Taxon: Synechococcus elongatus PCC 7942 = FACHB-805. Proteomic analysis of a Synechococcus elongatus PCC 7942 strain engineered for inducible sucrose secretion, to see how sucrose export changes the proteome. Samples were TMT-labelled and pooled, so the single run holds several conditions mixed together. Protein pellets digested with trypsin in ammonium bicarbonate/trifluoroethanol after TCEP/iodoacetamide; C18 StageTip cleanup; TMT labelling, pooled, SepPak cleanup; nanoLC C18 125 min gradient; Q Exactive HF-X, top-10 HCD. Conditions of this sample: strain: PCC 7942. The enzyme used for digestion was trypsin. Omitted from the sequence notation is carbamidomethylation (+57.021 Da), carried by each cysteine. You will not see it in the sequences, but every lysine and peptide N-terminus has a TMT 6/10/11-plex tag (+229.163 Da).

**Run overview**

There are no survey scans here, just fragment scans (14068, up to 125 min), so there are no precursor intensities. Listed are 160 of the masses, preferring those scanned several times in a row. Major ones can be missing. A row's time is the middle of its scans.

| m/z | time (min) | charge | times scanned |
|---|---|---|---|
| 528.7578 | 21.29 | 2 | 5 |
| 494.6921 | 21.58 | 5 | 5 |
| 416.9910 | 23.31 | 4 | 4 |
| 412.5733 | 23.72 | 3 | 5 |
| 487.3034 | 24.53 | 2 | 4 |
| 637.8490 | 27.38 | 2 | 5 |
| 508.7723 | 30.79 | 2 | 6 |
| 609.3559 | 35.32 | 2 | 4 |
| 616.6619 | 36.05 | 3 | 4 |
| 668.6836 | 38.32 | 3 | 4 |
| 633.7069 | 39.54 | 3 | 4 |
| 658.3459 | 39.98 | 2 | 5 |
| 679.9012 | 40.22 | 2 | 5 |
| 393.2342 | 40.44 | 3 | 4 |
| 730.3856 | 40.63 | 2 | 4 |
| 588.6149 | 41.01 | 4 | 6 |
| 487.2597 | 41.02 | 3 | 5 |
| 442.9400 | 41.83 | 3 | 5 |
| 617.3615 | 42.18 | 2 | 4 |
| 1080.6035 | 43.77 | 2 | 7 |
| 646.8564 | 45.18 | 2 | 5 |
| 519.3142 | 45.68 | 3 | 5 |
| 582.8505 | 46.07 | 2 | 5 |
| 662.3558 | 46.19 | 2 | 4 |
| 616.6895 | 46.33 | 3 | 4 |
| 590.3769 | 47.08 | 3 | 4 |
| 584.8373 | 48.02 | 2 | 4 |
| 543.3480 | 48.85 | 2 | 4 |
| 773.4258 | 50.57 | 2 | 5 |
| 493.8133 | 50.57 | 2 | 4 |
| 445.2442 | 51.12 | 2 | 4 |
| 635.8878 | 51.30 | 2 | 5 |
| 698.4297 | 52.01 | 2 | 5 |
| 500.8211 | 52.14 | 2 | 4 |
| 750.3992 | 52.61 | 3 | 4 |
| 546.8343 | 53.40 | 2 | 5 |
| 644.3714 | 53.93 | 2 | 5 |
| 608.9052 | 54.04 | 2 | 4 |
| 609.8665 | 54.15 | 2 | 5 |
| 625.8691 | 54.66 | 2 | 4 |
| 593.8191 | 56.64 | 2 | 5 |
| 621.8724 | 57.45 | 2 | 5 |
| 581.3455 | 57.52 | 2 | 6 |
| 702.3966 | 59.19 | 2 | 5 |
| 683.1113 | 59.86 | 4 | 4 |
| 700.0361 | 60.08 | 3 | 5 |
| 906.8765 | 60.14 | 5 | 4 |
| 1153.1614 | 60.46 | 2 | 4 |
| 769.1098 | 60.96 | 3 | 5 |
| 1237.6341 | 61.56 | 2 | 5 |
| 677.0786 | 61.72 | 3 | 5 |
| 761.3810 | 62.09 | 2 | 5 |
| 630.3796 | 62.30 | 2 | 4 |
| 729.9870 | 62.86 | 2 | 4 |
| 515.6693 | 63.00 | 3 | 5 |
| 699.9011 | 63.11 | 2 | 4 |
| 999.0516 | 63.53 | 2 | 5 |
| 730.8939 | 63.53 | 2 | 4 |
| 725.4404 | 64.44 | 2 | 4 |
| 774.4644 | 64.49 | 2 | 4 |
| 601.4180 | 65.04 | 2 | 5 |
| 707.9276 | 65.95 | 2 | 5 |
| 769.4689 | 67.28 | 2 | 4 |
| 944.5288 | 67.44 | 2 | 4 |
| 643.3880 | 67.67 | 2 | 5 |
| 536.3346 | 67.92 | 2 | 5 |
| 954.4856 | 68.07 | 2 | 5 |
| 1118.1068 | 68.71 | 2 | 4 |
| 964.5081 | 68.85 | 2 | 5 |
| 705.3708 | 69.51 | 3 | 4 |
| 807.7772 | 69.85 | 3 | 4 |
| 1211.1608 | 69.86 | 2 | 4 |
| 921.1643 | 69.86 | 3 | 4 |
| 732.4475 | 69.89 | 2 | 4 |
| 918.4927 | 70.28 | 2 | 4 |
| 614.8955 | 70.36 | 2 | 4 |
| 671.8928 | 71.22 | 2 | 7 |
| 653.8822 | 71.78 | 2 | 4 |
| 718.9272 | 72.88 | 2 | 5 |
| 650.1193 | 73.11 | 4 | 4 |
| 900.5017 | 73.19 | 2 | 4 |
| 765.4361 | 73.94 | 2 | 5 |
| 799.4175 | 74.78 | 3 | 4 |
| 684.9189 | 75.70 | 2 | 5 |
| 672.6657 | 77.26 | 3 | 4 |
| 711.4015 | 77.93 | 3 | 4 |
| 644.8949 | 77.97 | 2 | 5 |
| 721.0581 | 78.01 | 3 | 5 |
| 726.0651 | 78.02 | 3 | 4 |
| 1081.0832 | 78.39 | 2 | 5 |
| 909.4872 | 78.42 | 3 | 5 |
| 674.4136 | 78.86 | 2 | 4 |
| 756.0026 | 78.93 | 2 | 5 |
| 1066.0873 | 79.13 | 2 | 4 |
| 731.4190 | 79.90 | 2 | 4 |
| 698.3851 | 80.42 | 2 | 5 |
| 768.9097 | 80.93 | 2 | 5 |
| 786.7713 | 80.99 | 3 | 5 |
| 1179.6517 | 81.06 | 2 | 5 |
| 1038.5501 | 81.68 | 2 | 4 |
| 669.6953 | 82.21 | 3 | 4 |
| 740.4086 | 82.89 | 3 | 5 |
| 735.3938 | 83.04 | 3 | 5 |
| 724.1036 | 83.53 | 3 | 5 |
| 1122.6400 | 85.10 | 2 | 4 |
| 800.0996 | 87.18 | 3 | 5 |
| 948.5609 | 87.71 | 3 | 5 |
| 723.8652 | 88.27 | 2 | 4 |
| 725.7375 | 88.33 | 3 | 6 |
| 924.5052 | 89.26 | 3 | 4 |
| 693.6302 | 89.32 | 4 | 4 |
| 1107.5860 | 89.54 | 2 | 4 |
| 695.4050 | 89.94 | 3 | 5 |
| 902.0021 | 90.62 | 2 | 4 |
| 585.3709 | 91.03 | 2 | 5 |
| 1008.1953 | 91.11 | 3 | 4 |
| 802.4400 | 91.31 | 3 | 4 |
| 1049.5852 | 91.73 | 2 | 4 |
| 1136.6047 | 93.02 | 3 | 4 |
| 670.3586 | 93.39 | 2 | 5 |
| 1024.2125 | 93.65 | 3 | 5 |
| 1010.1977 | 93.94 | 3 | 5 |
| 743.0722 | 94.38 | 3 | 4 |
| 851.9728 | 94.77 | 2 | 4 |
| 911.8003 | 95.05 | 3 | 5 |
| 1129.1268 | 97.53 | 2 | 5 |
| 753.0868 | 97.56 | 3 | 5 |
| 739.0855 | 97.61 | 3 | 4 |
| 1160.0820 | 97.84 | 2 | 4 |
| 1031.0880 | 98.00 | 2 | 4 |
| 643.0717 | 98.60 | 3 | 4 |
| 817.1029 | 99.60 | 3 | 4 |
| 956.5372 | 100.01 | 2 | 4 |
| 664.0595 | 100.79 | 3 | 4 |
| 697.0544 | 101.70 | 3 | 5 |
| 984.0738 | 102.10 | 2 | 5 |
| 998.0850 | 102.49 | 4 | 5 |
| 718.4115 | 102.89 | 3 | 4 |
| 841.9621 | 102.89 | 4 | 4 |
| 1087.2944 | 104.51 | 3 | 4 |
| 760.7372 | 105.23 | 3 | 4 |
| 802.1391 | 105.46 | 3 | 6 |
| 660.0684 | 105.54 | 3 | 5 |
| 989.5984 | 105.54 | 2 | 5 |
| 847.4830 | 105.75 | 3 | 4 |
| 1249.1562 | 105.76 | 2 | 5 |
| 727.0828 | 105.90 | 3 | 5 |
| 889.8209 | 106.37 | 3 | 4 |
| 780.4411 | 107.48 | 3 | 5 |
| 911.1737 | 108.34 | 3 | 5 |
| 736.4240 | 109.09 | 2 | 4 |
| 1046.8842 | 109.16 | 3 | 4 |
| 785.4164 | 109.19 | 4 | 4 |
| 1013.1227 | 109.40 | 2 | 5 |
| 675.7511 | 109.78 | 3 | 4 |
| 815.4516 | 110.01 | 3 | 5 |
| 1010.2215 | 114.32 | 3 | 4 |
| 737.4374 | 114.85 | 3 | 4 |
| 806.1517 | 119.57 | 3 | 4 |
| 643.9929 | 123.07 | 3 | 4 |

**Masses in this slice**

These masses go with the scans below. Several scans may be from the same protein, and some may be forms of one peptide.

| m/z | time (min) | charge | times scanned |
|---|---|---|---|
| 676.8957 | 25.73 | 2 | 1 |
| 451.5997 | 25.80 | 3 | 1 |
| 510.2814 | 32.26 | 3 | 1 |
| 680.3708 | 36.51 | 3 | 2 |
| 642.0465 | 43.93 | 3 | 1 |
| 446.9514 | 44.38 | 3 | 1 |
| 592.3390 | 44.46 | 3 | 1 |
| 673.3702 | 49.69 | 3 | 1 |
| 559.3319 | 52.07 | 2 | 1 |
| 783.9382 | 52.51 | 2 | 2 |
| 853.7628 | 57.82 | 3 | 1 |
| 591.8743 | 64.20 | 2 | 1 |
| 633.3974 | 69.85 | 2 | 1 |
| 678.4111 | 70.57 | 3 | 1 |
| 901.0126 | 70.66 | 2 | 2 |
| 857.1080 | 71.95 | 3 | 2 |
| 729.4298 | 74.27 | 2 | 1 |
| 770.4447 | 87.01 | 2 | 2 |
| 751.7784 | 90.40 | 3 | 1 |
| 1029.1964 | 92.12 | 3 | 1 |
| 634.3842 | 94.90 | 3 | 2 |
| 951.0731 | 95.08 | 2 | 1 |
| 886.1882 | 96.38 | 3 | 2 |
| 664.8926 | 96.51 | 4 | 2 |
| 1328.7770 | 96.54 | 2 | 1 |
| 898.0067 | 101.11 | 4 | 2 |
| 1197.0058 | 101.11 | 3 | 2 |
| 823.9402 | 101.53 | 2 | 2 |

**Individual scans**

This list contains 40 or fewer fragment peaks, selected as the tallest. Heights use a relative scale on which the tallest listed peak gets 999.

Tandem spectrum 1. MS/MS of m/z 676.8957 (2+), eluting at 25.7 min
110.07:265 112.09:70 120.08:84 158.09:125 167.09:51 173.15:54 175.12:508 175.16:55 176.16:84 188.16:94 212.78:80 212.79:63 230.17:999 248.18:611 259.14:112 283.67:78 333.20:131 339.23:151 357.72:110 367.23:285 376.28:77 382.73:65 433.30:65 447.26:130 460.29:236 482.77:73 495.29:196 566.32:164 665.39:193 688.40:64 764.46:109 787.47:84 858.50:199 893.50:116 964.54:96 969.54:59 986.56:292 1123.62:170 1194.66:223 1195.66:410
Ion assignments:
110.07 immonium H
112.09 immonium R-NH3
158.09 y1-NH3
175.12 y1
230.17 intact tag
259.14 y2-NH3
339.23 a1
367.23 b1
382.73 b5++
447.26 b6++
460.29 y4
482.77 b7++
495.29 b2
566.32 b3
665.39 b4
688.40 y6
764.46 b5
787.47 y7
858.50 y8
893.50 b6
964.54 b7
969.54 y9-NH3
986.56 y9
Best hit: HQAVVEALTR
Reliability: confident, 99%
Other candidates: -
Protein: Glutamyl-tRNA reductase (hemA, Q31QY3)

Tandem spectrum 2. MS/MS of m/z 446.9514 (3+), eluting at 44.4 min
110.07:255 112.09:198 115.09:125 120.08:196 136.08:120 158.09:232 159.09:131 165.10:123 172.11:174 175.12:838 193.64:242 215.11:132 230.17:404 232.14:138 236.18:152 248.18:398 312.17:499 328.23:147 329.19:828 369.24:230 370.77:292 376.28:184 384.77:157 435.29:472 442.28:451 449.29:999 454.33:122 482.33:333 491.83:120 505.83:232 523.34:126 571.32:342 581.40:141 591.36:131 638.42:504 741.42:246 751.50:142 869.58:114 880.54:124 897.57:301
Ion assignments:
112.09 immonium R-NH3
158.09 y1-NH3
165.10 y3++
175.12 y1
193.64 b1++
215.11 y2-NH3
230.17 intact tag
232.14 y2
312.17 y3-NH3
328.23 b4++
329.19 y3
384.77 b5++
442.28 y4
449.29 b6++
482.33 b2-NH3
505.83 b7++
571.32 y5
581.40 b3-NH3
638.42 b4-NH3
741.42 y7
751.50 b5-NH3
869.58 a6
880.54 b6-NH3
897.57 b6
Best hit: RLVGLELPGR
Reliability: confident, 99%
Other candidates: -
Protein: Aminomethyltransferase (gcvT, Q31KT1)

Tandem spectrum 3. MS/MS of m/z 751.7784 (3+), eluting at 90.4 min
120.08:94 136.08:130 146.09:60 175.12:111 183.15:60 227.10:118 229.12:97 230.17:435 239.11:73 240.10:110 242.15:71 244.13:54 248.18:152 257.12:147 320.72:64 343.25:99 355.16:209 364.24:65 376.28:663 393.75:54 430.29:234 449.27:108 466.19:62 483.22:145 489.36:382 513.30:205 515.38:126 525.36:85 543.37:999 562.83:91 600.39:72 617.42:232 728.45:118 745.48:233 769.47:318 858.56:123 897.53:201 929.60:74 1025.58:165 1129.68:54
Ion assignments:
227.10 PE internal
229.12 VE internal
230.17 intact tag
242.15 IQ internal
257.12 QQ internal
343.25 b1
355.16 PEQ internal
376.28 y1
430.29 b2
483.22 PEQQ internal
489.36 y2
515.38 a3
525.36 b3-H2O
543.37 b3
600.39 y3-NH3
617.42 y3
728.45 y4-NH3
745.48 y4
769.47 b5
858.56 y5
897.53 b6
929.60 y6
1025.58 b7
1129.68 y8
Best hit: LSIPEQQVEAAIQQLK
Reliability: confident, 99%
Other candidates: -
Protein: Glutamyl-tRNA reductase (hemA, Q31QY3)

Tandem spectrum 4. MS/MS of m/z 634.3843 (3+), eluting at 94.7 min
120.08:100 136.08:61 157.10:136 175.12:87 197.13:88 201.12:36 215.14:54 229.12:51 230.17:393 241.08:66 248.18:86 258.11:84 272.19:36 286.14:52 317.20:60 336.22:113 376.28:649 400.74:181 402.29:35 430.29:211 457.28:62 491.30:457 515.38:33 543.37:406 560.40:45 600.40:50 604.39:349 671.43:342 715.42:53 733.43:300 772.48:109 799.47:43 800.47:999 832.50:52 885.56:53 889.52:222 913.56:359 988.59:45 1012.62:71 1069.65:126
Ion assignments:
157.10 VG internal
201.12 VE-CO internal
229.12 VE internal
230.17 intact tag
258.11 QE internal
286.14 GVE internal
317.20 b1
376.28 y1
402.29 a2
430.29 b2
491.30 y2
515.38 a3
543.37 b3
604.39 y3
671.43 b4
715.42 y4-H2O
733.43 y4
772.48 a5
800.47 b5
832.50 y5
885.56 a6
889.52 y6
913.56 b6
988.59 y7
1012.62 b7
1069.65 b8
Best hit: SLLQELVGVELDK
Reliability: confident, 99%
Other candidates: -
Protein: 3'-5' exonuclease (Synpcc7942_0678, Q31QF9)

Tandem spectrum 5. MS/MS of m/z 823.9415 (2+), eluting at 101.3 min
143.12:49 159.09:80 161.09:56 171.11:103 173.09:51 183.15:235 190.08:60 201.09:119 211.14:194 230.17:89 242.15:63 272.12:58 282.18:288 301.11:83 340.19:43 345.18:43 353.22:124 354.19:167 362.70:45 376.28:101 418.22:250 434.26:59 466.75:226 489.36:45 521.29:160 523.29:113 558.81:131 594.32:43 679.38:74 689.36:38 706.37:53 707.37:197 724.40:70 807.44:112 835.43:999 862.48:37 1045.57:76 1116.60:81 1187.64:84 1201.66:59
Ion assignments:
159.09 immonium W
161.09 y2
230.17 intact tag
242.15 AAV internal
272.12 y3-H2O
282.18 PLA internal
353.22 PLAA internal
434.26 b2
521.29 b3
679.38 a4
689.36 b4-H2O
707.37 b4
807.44 a5
835.43 b5
1045.57 b7
1116.60 b8
1187.64 b9
Best hit: GFSWQPLAAVAEAA
Reliability: confident, 99%
Other candidates: -
Protein: NAD(P)H-quinone oxidoreductase subunit N (ndhN, Q31L05)

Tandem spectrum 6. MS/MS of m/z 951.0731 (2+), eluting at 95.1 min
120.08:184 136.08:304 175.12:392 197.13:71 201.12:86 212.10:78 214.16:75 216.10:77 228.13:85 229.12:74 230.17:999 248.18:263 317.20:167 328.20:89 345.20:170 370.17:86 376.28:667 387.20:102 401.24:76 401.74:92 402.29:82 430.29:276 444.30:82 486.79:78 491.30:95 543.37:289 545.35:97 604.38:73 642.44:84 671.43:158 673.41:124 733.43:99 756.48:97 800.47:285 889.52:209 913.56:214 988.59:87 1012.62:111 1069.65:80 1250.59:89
The same neutral mass as scan 4, at another charge and at about the same time. Recurring here: scan 4's b7, b8, y1, y2, y3, y4, y6 and y7.
Ion assignments:
201.12 VE-CO internal
229.12 VE internal
230.17 intact tag
317.20 b1
376.28 y1
402.29 a2
430.29 b2
491.30 y2
543.37 b3
604.38 y3
671.43 b4
733.43 y4
800.47 b5
889.52 y6
913.56 b6
988.59 y7
1012.62 b7
1069.65 b8
Best hit: SLLQELVGVELDK
Reliability: confident, 99%
Other candidates: -
Protein: 3'-5' exonuclease (Synpcc7942_0678, Q31QF9)

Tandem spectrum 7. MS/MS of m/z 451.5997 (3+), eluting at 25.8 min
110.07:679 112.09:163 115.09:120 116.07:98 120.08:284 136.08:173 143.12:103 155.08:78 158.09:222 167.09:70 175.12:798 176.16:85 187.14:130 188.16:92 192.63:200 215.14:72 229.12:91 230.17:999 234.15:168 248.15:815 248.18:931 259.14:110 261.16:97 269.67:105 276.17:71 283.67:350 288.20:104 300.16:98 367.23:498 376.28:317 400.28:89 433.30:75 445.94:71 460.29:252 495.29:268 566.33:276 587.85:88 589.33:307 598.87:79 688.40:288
Same neutral mass as scan 1, in a different charge state and at about the same time. Recurring here: that scan's b1, b2, b3, y1, y4 and y6.
Ion assignments:
110.07 immonium H
112.09 immonium R-NH3
158.09 y1-NH3
175.12 y1
187.14 LT-CO internal
215.14 LT internal
229.12 VE internal
230.17 intact tag
248.15 b2++
259.14 y2-NH3
276.17 y2
283.67 b3++
300.16 VEA internal
367.23 b1
460.29 y4
495.29 b2
566.33 b3
589.33 y5
688.40 y6
Best hit: HQAVVEALTR
Reliability: confident, 99%
Other candidates: -
Protein: Glutamyl-tRNA reductase (hemA, Q31QY3)

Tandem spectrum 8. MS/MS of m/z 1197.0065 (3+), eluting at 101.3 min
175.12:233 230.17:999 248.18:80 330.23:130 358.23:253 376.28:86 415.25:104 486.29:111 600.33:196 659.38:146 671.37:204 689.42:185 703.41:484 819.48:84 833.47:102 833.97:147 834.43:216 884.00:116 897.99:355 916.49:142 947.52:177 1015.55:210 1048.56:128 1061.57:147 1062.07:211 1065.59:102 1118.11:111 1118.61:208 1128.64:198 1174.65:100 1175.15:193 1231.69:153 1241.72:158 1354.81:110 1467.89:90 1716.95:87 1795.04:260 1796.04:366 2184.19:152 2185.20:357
Ion assignments:
175.12 y1
230.17 intact tag
330.23 a1
358.23 b1
415.25 b2
486.29 b3
600.33 b4
659.38 y6
671.37 b5
703.41 b9++
833.47 b11++
833.97 b11++ iso1
834.43 b6
897.99 b12++
916.49 y8
947.52 b7
1015.55 y9
1048.56 b8
1061.57 b15++
1062.07 b15++ iso1
1118.11 b16++
1118.61 b16++ iso1
1128.64 y10
1174.65 b17++
1175.15 b17++ iso1
1241.72 y11
1354.81 y12
1467.89 y13
1795.04 y16
1796.04 y16 iso1
2184.19 y19
2185.20 y19 iso1
Best hit: QGANAYLTKPYEPTELLLLVQEQLTAAR
Reliability: confident, 99%
Other candidates: -
Protein: CheY (cheY, Q79PF9)

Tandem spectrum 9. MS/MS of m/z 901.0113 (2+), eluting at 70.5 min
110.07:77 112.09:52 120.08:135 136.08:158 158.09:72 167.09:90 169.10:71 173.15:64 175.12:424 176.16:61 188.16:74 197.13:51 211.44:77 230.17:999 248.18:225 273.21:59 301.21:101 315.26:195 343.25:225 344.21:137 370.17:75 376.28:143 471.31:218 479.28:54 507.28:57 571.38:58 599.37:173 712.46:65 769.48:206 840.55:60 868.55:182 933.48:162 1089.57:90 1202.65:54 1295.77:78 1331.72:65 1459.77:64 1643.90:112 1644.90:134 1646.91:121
Ion assignments:
112.09 immonium R-NH3
120.08 immonium F
158.09 y1-NH3
169.10 PA internal
175.12 y1
197.13 VP internal
230.17 intact tag
315.26 a1
343.25 b1
370.17 PASN internal
471.31 b2
571.38 a3
599.37 b3
712.46 b4
769.48 b5
840.55 a6
868.55 b6
933.48 y8
1089.57 y10
1202.65 y11
Best hit: IQQLGVPASNIFER
Reliability: confident, 99%
Other candidates: -
Protein: DUF3747 domain-containing protein (Synpcc7942_0630, Q31QK7)

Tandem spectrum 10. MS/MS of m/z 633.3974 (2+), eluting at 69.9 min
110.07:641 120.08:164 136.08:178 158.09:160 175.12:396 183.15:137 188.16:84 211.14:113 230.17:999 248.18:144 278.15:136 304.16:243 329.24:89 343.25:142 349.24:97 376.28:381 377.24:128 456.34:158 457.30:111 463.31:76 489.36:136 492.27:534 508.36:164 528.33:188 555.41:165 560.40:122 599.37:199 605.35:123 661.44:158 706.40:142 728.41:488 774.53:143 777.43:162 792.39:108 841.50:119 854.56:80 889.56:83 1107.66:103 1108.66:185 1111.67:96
Ion assignments:
120.08 immonium F
230.17 intact tag
349.24 a1
376.28 y1
377.24 b1
489.36 y2
492.27 b2
560.40 y3
605.35 b3
661.44 y4
706.40 b4
774.53 y5
777.43 b5
889.56 y6
Best hit: FDITALK
Reliability: confident, 99%
Other candidates: -
Protein: 3'-5' exonuclease (Synpcc7942_0678, Q31QF9)

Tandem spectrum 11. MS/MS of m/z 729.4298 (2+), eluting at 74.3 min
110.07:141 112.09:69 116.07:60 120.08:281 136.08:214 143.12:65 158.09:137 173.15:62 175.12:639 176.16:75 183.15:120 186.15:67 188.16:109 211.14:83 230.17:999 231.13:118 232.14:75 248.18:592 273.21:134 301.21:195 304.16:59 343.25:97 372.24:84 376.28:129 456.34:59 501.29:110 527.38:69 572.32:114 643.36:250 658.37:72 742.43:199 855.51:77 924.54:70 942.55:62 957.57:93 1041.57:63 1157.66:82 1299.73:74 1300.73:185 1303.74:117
Ion assignments:
112.09 immonium R-NH3
158.09 y1-NH3
175.12 y1
230.17 intact tag
273.21 a1
301.21 b1
304.16 y2
372.24 b2
501.29 b3
572.32 b4
643.36 b5
742.43 b6
855.51 b7
924.54 b8-H2O
942.55 b8
957.57 y9
1157.66 y11
Best hit: AAEAAVLSVLER
Reliability: confident, 99%
Other candidates: -
Protein: Inositol-1-monophosphatase (Synpcc7942_2582, Q31K07)

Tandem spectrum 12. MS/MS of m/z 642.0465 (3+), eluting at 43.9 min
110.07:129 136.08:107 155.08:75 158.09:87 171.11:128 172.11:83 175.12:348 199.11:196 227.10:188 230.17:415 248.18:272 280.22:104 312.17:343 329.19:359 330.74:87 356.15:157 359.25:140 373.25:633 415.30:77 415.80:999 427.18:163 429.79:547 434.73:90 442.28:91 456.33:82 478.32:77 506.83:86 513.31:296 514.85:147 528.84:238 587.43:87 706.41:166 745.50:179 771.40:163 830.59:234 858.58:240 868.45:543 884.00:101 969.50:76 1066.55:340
Ion assignments:
155.08 PG internal
158.09 y1-NH3
171.11 GL internal
175.12 y1
199.11 PT internal
227.10 PE internal
230.17 intact tag
312.17 y3-NH3
329.19 y3
356.15 PEE internal
373.25 b3++
427.18 PEEA internal
429.79 b4++
434.73 y8++
442.28 y4
478.32 b5++
513.31 y5
528.84 b6++
587.43 b1
706.41 b9++
745.50 b3
771.40 y7
830.59 a4
858.58 b4
868.45 y8
969.50 y9
1066.55 y10
Best hit: KTGLPTPEEALPGR
Reliability: confident, 99%
Other candidates: -
Protein: Peptide methionine sulfoxide reductase MsrA (msrA, Q31LV2)

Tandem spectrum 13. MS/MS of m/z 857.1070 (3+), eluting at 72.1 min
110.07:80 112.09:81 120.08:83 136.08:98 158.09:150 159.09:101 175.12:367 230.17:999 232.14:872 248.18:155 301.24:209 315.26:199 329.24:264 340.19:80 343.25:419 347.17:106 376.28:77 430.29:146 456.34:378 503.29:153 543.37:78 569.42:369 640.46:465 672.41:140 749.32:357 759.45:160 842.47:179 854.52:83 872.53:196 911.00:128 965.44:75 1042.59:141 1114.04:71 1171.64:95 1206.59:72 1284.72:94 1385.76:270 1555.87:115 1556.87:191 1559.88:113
Ion assignments:
112.09 immonium R-NH3
158.09 y1-NH3
159.09 immonium W
175.12 y1
230.17 intact tag
232.14 y2
315.26 a1
340.19 PEL internal
343.25 b1
347.17 y3
456.34 b2
569.42 b3
640.46 b4
749.32 y6
911.00 b14++
1114.04 y19++
Best hit: LLLAPPELNREETDWSEDGR
Reliability: fairly confident, 90%
Other candidates: -
Protein: DUF3110 domain-containing protein (Synpcc7942_2578, O33700)
Apparently also in the isolation window: VTLESLPLESQLR [z=2] - b2 430.29, y4 503.29, b3 543.37, b4 672.41, b5 759.45, y7 842.47, b6 872.53, y9 1042.59, y10 1171.64, y11 1284.72, y12 1385.76

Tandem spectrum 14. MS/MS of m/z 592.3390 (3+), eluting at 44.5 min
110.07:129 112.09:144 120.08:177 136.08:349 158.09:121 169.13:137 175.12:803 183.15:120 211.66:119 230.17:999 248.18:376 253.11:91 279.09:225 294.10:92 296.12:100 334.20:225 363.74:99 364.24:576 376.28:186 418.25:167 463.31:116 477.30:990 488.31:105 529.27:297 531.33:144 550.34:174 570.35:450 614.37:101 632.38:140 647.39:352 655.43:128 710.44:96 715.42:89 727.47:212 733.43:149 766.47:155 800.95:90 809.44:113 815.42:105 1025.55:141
Ion assignments:
112.09 immonium R-NH3
120.08 immonium F
158.09 y1-NH3
175.12 y1
230.17 intact tag
418.25 b2
529.27 y5
531.33 b3
614.37 b4-H2O
632.38 b4
715.42 b5-H2O
733.43 b5
800.95 b13++
815.42 y7-NH3
1025.55 y9-NH3
Best hit: STLTTPLFRPAADR
Reliability: fairly confident, 90%
Other candidates: -
Protein: Pirin-like (Synpcc7942_1696, Q31MJ3)

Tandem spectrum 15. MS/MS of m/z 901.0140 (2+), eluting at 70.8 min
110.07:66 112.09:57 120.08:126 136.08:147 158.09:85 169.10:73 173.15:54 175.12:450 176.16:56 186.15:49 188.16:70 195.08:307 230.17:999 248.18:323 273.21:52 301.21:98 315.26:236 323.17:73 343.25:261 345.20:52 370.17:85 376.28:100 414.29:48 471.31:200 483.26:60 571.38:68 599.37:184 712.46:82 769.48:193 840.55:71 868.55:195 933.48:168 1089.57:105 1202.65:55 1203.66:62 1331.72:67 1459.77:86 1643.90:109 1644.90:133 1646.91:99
The same precursor as scan 9 and at about the same time. Recurring here: scan 9's b3, b4, b5, b6, y1, y8, y10 and y11.
Ion assignments:
112.09 immonium R-NH3
120.08 immonium F
158.09 y1-NH3
169.10 PA internal
175.12 y1
230.17 intact tag
315.26 a1
343.25 b1
370.17 PASN internal
471.31 b2
483.26 PASNI internal
571.38 a3
599.37 b3
712.46 b4
769.48 b5
840.55 a6
868.55 b6
933.48 y8
1089.57 y10
1202.65 y11
1203.66 y11 iso1
Best hit: IQQLGVPASNIFER
Reliability: confident, 99%
Other candidates: -
Protein: DUF3747 domain-containing protein (Synpcc7942_0630, Q31QK7)

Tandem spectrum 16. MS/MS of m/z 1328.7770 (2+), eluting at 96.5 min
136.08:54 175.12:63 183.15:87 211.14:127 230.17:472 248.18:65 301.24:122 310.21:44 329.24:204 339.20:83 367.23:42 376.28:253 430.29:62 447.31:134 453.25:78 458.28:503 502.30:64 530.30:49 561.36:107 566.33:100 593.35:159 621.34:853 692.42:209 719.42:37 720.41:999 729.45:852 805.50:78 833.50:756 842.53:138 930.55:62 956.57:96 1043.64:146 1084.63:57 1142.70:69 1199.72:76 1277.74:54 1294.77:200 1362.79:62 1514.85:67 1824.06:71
Ion assignments:
136.08 immonium Y
183.15 LP-CO internal
211.14 LP internal
230.17 intact tag
301.24 a1
310.21 VLP internal
329.24 b1
339.20 PLQ internal
367.23 PLVG internal
376.28 y1
430.29 a2
447.31 y2
453.25 PLQN internal
458.28 b2
530.30 PLVGY internal
561.36 y3
566.33 PLQNL internal
593.35 a3
621.34 b3
692.42 a4
720.41 b4
729.45 y5
805.50 a5
833.50 b5
842.53 y6
930.55 b6
956.57 y7
1043.64 b7
1084.63 y8
1142.70 b8
1199.72 b9
1277.74 y10-NH3
1294.77 y10
1362.79 b10
1514.85 y12
1824.06 y15
Best hit: VEYVLPLVGYPLQNLPANAK
Reliability: confident, 99%
Other candidates: -
Protein: NAD(P)H-quinone oxidoreductase subunit N (ndhN, Q31L05)

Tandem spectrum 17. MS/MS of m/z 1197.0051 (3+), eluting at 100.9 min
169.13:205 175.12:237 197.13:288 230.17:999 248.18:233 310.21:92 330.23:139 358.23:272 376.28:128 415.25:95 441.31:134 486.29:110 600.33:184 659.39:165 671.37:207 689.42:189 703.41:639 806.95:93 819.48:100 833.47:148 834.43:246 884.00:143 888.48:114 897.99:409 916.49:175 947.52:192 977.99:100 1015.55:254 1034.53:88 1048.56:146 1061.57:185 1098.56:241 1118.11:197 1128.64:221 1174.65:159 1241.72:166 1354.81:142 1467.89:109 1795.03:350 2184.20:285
Same precursor as scan 8 and at about the same time. Shared peaks include scan 8's y8, y9, y10, y11, y12, y13, y16 and y19.
Ion assignments:
175.12 y1
230.17 intact tag
330.23 a1
358.23 b1
415.25 b2
486.29 b3
600.33 b4
659.39 y6
671.37 b5
703.41 b9++
833.47 b11++
834.43 b6
897.99 b12++
916.49 y8
947.52 b7
1015.55 y9
1048.56 b8
1061.57 b15++
1118.11 b16++
1128.64 y10
1174.65 b17++
1241.72 y11
1354.81 y12
1467.89 y13
1795.03 y16
2184.20 y19
Best hit: QGANAYLTKPYEPTELLLLVQEQLTAAR
Reliability: confident, 99%
Other candidates: -
Protein: CheY (cheY, Q79PF9)

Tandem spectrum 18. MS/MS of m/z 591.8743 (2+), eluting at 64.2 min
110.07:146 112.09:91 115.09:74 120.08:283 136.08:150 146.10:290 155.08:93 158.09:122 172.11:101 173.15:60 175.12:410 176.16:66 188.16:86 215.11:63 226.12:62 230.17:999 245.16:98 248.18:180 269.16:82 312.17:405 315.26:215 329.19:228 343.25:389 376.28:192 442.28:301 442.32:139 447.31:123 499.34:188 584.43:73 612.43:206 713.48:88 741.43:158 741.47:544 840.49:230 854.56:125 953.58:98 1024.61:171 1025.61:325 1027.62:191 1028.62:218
Against scan 2, the neutral mass is about 156.10 Da lighter. The peaks in common include scan 2's y1, y3, y4 and y7. Shifted by that mass: scan 2's b6 to 741.47 (b5 here).
Ion assignments:
112.09 immonium R-NH3
155.08 PG internal
158.09 y1-NH3
175.12 y1
215.11 y2-NH3
230.17 intact tag
312.17 y3-NH3
315.26 a1
329.19 y3
343.25 b1
442.28 y4
442.32 b2
499.34 b3
584.43 a4
612.43 b4
713.48 a5
741.43 y7
741.47 b5
840.49 y8
854.56 b6
Best hit: LVGLELPGR
Reliability: confident, 99%
Other candidates: -
Protein: Aminomethyltransferase (gcvT, Q31KT1)

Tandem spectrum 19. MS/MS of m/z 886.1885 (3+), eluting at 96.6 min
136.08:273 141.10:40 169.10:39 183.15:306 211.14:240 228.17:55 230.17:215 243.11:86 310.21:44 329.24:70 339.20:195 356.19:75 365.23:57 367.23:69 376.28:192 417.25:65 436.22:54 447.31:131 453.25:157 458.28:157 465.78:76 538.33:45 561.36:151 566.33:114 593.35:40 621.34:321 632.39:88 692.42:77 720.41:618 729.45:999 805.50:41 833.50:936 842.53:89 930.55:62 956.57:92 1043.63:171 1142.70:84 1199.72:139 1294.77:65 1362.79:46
Same neutral mass as scan 16, at another charge and at about the same time. Shared peaks include scan 16's b10, y1, y2, y3, y5, y6, y7 and y10.
Ion assignments:
136.08 immonium Y
141.10 PA-CO internal
169.10 PA internal
183.15 LP-CO internal
211.14 LP internal
230.17 intact tag
243.11 QN internal
310.21 VLP internal
329.24 b1
339.20 PLQ internal
356.19 LQN internal
365.23 y5++
367.23 PLVG internal
376.28 y1
447.31 y2
453.25 PLQN internal
458.28 b2
561.36 y3
566.33 PLQNL internal
593.35 a3
621.34 b3
632.39 y4
692.42 a4
720.41 b4
729.45 y5
805.50 a5
833.50 b5
842.53 y6
930.55 b6
956.57 y7
1043.63 b7
1142.70 b8
1199.72 b9
1294.77 y10
1362.79 b10
Best hit: VEYVLPLVGYPLQNLPANAK
Reliability: confident, 99%
Other candidates: -
Protein: NAD(P)H-quinone oxidoreductase subunit N (ndhN, Q31L05)

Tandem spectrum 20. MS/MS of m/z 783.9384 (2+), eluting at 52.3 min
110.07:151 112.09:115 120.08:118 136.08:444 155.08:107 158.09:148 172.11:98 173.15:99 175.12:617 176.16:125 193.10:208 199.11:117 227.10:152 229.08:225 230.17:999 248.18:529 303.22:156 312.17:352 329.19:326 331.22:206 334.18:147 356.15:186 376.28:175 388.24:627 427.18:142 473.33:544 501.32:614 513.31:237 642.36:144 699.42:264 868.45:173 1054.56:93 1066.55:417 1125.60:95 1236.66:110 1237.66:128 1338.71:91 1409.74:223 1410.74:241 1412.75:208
Relative to scan 12, the neutral mass is about 357.26 Da lighter. Shared peaks include that scan's y1, y3, y5, y8 and y10. Moved by the same mass: scan 12's b3 to 388.24 (b2 here), b4 to 501.32 (b3 here).
Ion assignments:
112.09 immonium R-NH3
155.08 PG internal
158.09 y1-NH3
175.12 y1
199.11 PT internal
227.10 PE internal
230.17 intact tag
303.22 a1
312.17 y3-NH3
329.19 y3
331.22 b1
356.15 PEE internal
388.24 b2
427.18 PEEA internal
473.33 a3
501.32 b3
513.31 y5
642.36 y6
699.42 b5
868.45 y8
1054.56 b8
1066.55 y10
1125.60 b9
1236.66 y12
1237.66 y12 iso1
Best hit: TGLPTPEEALPGR
Reliability: confident, 99%
Other candidates: -
Protein: Peptide methionine sulfoxide reductase MsrA (msrA, Q31LV2)

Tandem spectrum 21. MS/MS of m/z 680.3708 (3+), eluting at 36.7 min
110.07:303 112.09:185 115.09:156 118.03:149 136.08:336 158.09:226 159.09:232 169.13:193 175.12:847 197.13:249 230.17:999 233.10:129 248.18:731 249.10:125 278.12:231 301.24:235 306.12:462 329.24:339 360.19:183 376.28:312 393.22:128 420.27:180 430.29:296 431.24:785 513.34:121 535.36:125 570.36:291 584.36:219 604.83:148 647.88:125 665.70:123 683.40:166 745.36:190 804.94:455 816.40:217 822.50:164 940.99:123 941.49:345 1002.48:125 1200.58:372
Ion assignments:
112.09 immonium R-NH3
158.09 y1-NH3
159.09 immonium W
175.12 y1
230.17 intact tag
301.24 a1
329.24 b1
420.27 b6++
430.29 b2
431.24 y3
584.36 b4
647.88 b10++
683.40 b11++
745.36 y7
804.94 b14++
816.40 y8
822.50 b6-NH3
1002.48 y9
1200.58 y11
Best hit: VTPGVRPTWAAAGDQQR
Reliability: confident, 99%
Other candidates: -
Protein: Orotidine 5'-phosphate decarboxylase (pyrF, Q31K20)

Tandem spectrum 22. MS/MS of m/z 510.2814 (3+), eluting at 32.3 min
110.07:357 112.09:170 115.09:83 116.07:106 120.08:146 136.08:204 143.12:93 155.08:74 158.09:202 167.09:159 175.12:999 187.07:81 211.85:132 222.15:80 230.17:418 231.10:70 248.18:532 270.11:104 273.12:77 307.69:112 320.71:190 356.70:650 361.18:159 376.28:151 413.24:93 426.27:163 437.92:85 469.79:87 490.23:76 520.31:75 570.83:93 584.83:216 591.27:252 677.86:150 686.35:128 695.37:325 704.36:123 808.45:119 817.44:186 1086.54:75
Ion assignments:
112.09 immonium R-NH3
155.08 PG internal
158.09 y1-NH3
175.12 y1
187.07 AD internal
222.15 b2++
230.17 intact tag
231.10 TE internal
270.11 PGD internal
273.12 y2-NH3
356.70 b5++
361.18 y3
413.24 b6++
426.27 b2-NH3
469.79 b7++
490.23 y4
520.31 b8++
584.83 b9++
591.27 y5
677.86 b11++
686.35 y6-H2O
695.37 b5-NH3
704.36 y6
808.45 b6-NH3
817.44 y7
1086.54 y10
Best hit: GRPGDLLTEADR
Reliability: confident, 99%
Other candidates: -
Protein: Inositol-1-monophosphatase (Synpcc7942_2582, Q31K07)

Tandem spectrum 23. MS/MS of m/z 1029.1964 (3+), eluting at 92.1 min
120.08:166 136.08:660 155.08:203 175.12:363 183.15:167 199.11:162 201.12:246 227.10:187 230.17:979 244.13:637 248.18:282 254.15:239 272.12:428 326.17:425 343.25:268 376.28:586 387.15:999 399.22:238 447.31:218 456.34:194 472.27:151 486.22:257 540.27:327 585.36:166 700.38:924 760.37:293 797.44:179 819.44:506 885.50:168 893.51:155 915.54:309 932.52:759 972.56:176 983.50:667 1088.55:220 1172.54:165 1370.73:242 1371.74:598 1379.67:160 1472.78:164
Ion assignments:
120.08 immonium F
136.08 immonium Y
175.12 y1
230.17 intact tag
254.15 PGV internal
760.37 y6
819.44 b4
932.52 b5
1088.55 y10
1379.67 y13
Best hit: QFWQLPGVYSTAVGYAGGLTPNPNYR
Reliability: tentative, 60%
Other candidates: -
Protein: Peptide methionine sulfoxide reductase MsrA (msrA, Q31LV2), if the peptide is right

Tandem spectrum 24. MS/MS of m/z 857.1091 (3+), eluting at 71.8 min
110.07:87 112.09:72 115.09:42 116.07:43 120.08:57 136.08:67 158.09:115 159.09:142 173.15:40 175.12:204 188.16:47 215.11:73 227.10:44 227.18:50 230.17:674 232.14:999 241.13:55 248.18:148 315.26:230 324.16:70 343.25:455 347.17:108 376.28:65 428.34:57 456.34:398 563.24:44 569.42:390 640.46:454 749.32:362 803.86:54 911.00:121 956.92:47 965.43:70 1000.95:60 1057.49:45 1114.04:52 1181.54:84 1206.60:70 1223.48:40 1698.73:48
The same precursor as scan 13 and at about the same time. The peaks in common include that scan's b3, b4, b14++, y1, y2, y3, y6 and y19++.
Ion assignments:
112.09 immonium R-NH3
158.09 y1-NH3
159.09 immonium W
175.12 y1
215.11 y2-NH3
227.10 PE internal
227.18 LL internal
230.17 intact tag
232.14 y2
315.26 a1
324.16 PPE internal
343.25 b1
347.17 y3
428.34 a2
456.34 b2
563.24 y5
569.42 b3
640.46 b4
749.32 y6
803.86 y13++
911.00 b14++
956.92 y16-NH3++
965.43 y16++
1000.95 y17++
1057.49 y18++
1114.04 y19++
1223.48 y10
Best hit: LLLAPPELNREETDWSEDGR
Reliability: confident, 99%
Other candidates: -
Protein: DUF3110 domain-containing protein (Synpcc7942_2578, O33700)

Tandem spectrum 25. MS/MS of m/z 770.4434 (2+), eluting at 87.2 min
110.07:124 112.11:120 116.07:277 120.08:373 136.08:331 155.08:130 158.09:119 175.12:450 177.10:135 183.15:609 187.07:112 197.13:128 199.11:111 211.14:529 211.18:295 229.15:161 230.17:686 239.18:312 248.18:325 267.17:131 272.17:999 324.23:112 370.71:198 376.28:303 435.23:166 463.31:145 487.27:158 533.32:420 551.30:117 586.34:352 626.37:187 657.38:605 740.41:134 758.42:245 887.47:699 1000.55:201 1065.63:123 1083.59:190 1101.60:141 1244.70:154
Ion assignments:
116.07 y1
211.14 y2-H2O
229.15 y2
230.17 intact tag
324.23 y3-H2O
487.27 b3
586.34 b4
657.38 b5
740.41 b6-H2O
758.42 b6
887.47 b7
1000.55 b8
1083.59 b9-H2O
1101.60 b9
Best hit: EAGVATEITPILP
Reliability: confident, 99%
Other candidates: -
Protein: Probable oxidoreductase (Synpcc7942_2596, Q31JZ3)

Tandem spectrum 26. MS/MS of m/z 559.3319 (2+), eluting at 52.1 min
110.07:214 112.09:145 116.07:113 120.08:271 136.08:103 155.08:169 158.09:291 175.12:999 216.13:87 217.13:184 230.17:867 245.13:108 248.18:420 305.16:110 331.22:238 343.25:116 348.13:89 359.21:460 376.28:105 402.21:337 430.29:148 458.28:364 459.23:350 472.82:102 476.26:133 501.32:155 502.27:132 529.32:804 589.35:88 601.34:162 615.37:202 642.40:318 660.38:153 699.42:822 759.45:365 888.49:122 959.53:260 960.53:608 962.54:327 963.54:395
Ion assignments:
112.09 immonium R-NH3
120.08 immonium F
155.08 GP internal
158.09 y1-NH3
175.12 y1
217.13 PF-CO internal
230.17 intact tag
245.13 PF internal
305.16 y2-NH3
331.22 a1
359.21 b1
402.21 y3-NH3
430.29 a2
458.28 b2
459.23 y4-NH3
476.26 y4
501.32 a3
529.32 b3
589.35 y5
642.40 b4
660.38 y6
699.42 b5
759.45 y7
Best hit: EVALGPFR
Reliability: confident, 99%
Other candidates: -
Protein: DUF3747 domain-containing protein (Synpcc7942_0630, Q31QK7)

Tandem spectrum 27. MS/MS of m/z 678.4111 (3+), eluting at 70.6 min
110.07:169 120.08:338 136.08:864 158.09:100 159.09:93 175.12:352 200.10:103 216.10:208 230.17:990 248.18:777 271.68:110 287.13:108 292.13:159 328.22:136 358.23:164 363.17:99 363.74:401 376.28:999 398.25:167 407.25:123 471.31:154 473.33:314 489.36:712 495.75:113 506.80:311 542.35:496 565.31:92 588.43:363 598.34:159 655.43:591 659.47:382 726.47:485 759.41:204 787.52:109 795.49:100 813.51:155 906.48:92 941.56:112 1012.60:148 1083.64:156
Ion assignments:
136.08 immonium Y
200.10 QA internal
216.10 SQ internal
230.17 intact tag
287.13 ASQ internal
292.13 YQ internal
358.23 b1
363.17 AYQ internal
376.28 y1
471.31 b2
489.36 y2
542.35 b3
588.43 y3
655.43 b4
659.47 y4
726.47 b5
787.52 y5
795.49 b6-H2O
813.51 b6
941.56 b7
1012.60 b8
1083.64 b9
Best hit: QIALASQAAYQAVLK
Reliability: confident, 99%
Other candidates: -
Protein: Peptide methionine sulfoxide reductase MsrA (msrA, Q31LV2)

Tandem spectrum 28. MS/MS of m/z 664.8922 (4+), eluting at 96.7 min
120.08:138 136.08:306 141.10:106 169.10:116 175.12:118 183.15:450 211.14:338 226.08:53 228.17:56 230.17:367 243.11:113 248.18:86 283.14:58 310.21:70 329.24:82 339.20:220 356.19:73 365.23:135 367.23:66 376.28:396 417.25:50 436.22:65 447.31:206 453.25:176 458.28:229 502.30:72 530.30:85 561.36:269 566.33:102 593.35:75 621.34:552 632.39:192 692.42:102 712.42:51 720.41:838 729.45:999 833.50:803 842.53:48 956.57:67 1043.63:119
The same neutral mass as scan 16, at another charge and at about the same time. Shared peaks include that scan's b5, b7, y1, y2, y3, y5, y6 and y7.
Ion assignments:
136.08 immonium Y
141.10 PA-CO internal
169.10 PA internal
183.15 LP-CO internal
211.14 LP internal
230.17 intact tag
243.11 QN internal
283.14 PAN internal
310.21 VLP internal
329.24 b1
339.20 PLQ internal
356.19 LQN internal
365.23 y5++
367.23 PLVG internal
376.28 y1
447.31 y2
453.25 PLQN internal
458.28 b2
530.30 PLVGY internal
561.36 y3
566.33 PLQNL internal
593.35 a3
621.34 b3
632.39 y4
692.42 a4
712.42 y5-NH3
720.41 b4
729.45 y5
833.50 b5
842.53 y6
956.57 y7
1043.63 b7
Best hit: VEYVLPLVGYPLQNLPANAK
Reliability: confident, 99%
Other candidates: -
Protein: NAD(P)H-quinone oxidoreductase subunit N (ndhN, Q31L05)

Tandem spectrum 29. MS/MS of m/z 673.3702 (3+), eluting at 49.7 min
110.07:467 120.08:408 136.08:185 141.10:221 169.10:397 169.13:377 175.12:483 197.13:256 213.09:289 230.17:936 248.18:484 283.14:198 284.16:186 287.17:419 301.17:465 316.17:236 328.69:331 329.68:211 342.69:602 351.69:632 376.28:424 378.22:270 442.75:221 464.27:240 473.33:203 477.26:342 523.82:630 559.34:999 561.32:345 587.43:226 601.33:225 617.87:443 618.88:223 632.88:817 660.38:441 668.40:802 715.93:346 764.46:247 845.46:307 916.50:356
Ion assignments:
110.07 immonium H
120.08 immonium F
175.12 y1
230.17 intact tag
283.14 GQP internal
301.17 b3++
316.17 PAF internal
342.69 b4-H2O++
351.69 b4++
442.75 b6-H2O++
464.27 b2
601.33 b3
660.38 y6
845.46 y8
916.50 y9
Best hit: FSHTVTSIAGQPAFVAR
Reliability: fairly confident, 90%
Other candidates: -
Protein: Aminomethyltransferase (gcvT, Q31KT1)

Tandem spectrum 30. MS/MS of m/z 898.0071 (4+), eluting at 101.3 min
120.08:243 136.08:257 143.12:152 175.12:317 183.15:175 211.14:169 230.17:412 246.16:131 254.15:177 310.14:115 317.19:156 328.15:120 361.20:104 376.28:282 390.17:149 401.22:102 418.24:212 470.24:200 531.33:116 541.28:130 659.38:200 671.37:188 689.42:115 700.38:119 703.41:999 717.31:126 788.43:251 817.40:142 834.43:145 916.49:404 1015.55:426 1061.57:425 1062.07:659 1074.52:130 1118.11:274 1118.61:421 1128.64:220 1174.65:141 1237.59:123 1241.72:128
The same neutral mass as scan 8, in a different charge state and at about the same time. Shared peaks include that scan's b16++, b17++, y1, y6, y8, y9, y10 and y11.
Ion assignments:
136.08 immonium Y
175.12 y1
230.17 intact tag
246.16 y2
310.14 EPT-H2O internal
317.19 y3
328.15 EPT internal
390.17 PYE internal
401.22 y4-NH3
418.24 y4
531.33 y5
659.38 y6
671.37 b5
703.41 b9++
717.31 PYEPTE internal
788.43 y7
817.40 b6-NH3
834.43 b6
916.49 y8
1015.55 y9
1061.57 b15++
1062.07 b15++ iso1
1118.11 b16++
1118.61 b16++ iso1
1128.64 y10
1174.65 b17++
1241.72 y11
Best hit: QGANAYLTKPYEPTELLLLVQEQLTAAR
Reliability: confident, 99%
Other candidates: -
Protein: CheY (cheY, Q79PF9)

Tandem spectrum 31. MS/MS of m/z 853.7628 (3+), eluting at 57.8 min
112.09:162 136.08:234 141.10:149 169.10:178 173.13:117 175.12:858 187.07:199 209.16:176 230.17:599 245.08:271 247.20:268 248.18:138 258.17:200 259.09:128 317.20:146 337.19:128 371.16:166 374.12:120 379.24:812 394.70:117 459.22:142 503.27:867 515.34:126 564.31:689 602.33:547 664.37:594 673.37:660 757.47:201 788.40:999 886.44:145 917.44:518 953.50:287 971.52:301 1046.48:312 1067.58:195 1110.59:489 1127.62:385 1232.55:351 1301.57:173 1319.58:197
Ion assignments:
112.09 immonium R-NH3
141.10 PA-CO internal
169.10 PA internal
175.12 y1
187.07 AD internal
230.17 intact tag
245.08 DE internal
258.17 y4++
259.09 EE internal
317.20 b1
371.16 PASD internal
374.12 DEE internal
379.24 y6++
503.27 b3
515.34 y4
564.31 y10++
602.33 b4
664.37 y12++
673.37 b5
757.47 y6
788.40 b6
886.44 y16++
917.44 b7
1046.48 b8
1110.59 y10-NH3
1127.62 y10
1232.55 b10
1301.57 b11-H2O
1319.58 b11
Best hit: SADVADEEADSLPASDLEALRR
Reliability: confident, 99%
Other candidates: -
Protein: DUF3110 domain-containing protein (Synpcc7942_2578, O33700)

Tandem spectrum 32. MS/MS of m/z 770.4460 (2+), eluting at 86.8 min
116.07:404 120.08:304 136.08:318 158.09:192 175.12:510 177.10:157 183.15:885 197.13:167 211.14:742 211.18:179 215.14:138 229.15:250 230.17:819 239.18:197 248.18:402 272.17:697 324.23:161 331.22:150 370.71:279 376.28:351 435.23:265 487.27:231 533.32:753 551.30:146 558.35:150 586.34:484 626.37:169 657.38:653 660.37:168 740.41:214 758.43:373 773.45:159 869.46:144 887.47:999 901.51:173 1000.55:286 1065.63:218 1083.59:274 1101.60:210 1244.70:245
Same precursor as scan 25 and at about the same time. Shared peaks include that scan's b4, b5, b6, b7, b8, b9, y1 and y2.
Ion assignments:
116.07 y1
211.14 y2-H2O
229.15 y2
230.17 intact tag
324.23 y3-H2O
331.22 a1
487.27 b3
558.35 a4
586.34 b4
657.38 b5
740.41 b6-H2O
758.43 b6
869.46 b7-H2O
887.47 b7
1000.55 b8
1083.59 b9-H2O
1101.60 b9
Best hit: EAGVATEITPILP
Reliability: confident, 99%
Other candidates: -
Protein: Probable oxidoreductase (Synpcc7942_2596, Q31JZ3)

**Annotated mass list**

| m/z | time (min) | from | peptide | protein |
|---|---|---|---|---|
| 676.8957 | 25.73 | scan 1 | HQAVVEALTR | hemA |
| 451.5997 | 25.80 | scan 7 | HQAVVEALTR | hemA |
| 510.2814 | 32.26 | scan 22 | GRPGDLLTEADR | Inositol-1-monophosphatase (Q31K07) |
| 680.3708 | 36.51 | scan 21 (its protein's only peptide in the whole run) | VTPGVRPTWAAAGDQQR | pyrF (rests on one peptide) |
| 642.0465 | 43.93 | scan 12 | KTGLPTPEEALPGR | msrA |
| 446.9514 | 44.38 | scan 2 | RLVGLELPGR | gcvT |
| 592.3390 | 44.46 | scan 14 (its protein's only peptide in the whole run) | STLTTPLFRPAADR | Pirin-like (Q31MJ3) (rests on one peptide) |
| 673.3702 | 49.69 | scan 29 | FSHTVTSIAGQPAFVAR | gcvT |
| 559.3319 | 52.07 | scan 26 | EVALGPFR | DUF3747 domain-containing protein (Q31QK7) |
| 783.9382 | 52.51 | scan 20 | TGLPTPEEALPGR | msrA |
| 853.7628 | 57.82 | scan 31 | SADVADEEADSLPASDLEALRR | DUF3110 domain-containing protein (O33700) |
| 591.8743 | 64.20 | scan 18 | LVGLELPGR | gcvT |
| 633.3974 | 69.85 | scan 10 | FDITALK | 3'-5' exonuclease (Q31QF9) |
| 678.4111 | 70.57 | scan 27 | QIALASQAAYQAVLK | msrA |
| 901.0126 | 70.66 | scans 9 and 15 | IQQLGVPASNIFER | DUF3747 domain-containing protein (Q31QK7) |
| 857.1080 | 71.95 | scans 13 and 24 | LLLAPPELNREETDWSEDGR | DUF3110 domain-containing protein (O33700) |
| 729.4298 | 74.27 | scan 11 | AAEAAVLSVLER | Inositol-1-monophosphatase (Q31K07) |
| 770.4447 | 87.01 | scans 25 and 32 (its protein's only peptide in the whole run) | EAGVATEITPILP | Probable oxidoreductase (Q31JZ3) (rests on one peptide) |
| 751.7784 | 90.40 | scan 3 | LSIPEQQVEAAIQQLK | hemA |
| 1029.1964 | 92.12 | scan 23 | QFWQLPGVYSTAVGYAGGLTPNPNYR (uncertain) | msrA, if the peptide is right |
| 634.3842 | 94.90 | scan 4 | SLLQELVGVELDK | 3'-5' exonuclease (Q31QF9) |
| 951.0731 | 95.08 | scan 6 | SLLQELVGVELDK | 3'-5' exonuclease (Q31QF9) |
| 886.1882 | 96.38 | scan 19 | VEYVLPLVGYPLQNLPANAK | ndhN |
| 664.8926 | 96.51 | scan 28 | VEYVLPLVGYPLQNLPANAK | ndhN |
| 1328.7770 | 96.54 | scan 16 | VEYVLPLVGYPLQNLPANAK | ndhN |
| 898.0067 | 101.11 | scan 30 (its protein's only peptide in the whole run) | QGANAYLTKPYEPTELLLLVQEQLTAAR | cheY (rests on one peptide) |
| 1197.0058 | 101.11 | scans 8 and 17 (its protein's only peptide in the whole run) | QGANAYLTKPYEPTELLLLVQEQLTAAR | cheY (rests on one peptide) |
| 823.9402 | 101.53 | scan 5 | GFSWQPLAAVAEAA | ndhN |

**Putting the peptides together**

- Scans 1, 3 and 7: 2 peptides of Glutamyl-tRNA reductase (hemA, Q31QY3). These scans cover residues 21-36 and 385-394 of its 438 residues.
- Scans 2, 18 and 29: 3 peptides of Aminomethyltransferase (gcvT, Q31KT1). These scans cover residues 180-196 and 290-299 of its 372 residues.
- Scans 4, 6 and 10: 2 peptides of 3'-5' exonuclease (Synpcc7942_0678, Q31QF9). These scans cover residues 90-96 and 127-139 of its 211 residues.
- Scans 5, 16, 19 and 28: 2 peptides of NAD(P)H-quinone oxidoreductase subunit N (ndhN, Q31L05). These scans cover residues 85-104 and 145-158 of its 158 residues.
- Scans 9, 15 and 26: 2 peptides of DUF3747 domain-containing protein (Synpcc7942_0630, Q31QK7). These scans cover residues 330-343 and 347-354 of its 380 residues.
- Scans 11 and 22: 2 peptides of Inositol-1-monophosphatase (Synpcc7942_2582, Q31K07). These scans cover residues 41-64 of its 273 residues.
- Scans 12, 20 and 27: 3 peptides of Peptide methionine sulfoxide reductase MsrA (msrA, Q31LV2). These scans cover residues 8-21 and 151-165 of its 246 residues. Scan 23 may belong here too.
- Scans 13, 24 and 31: 2 peptides of DUF3110 domain-containing protein (Synpcc7942_2578, O33700). These scans cover residues 110-151 of its 157 residues.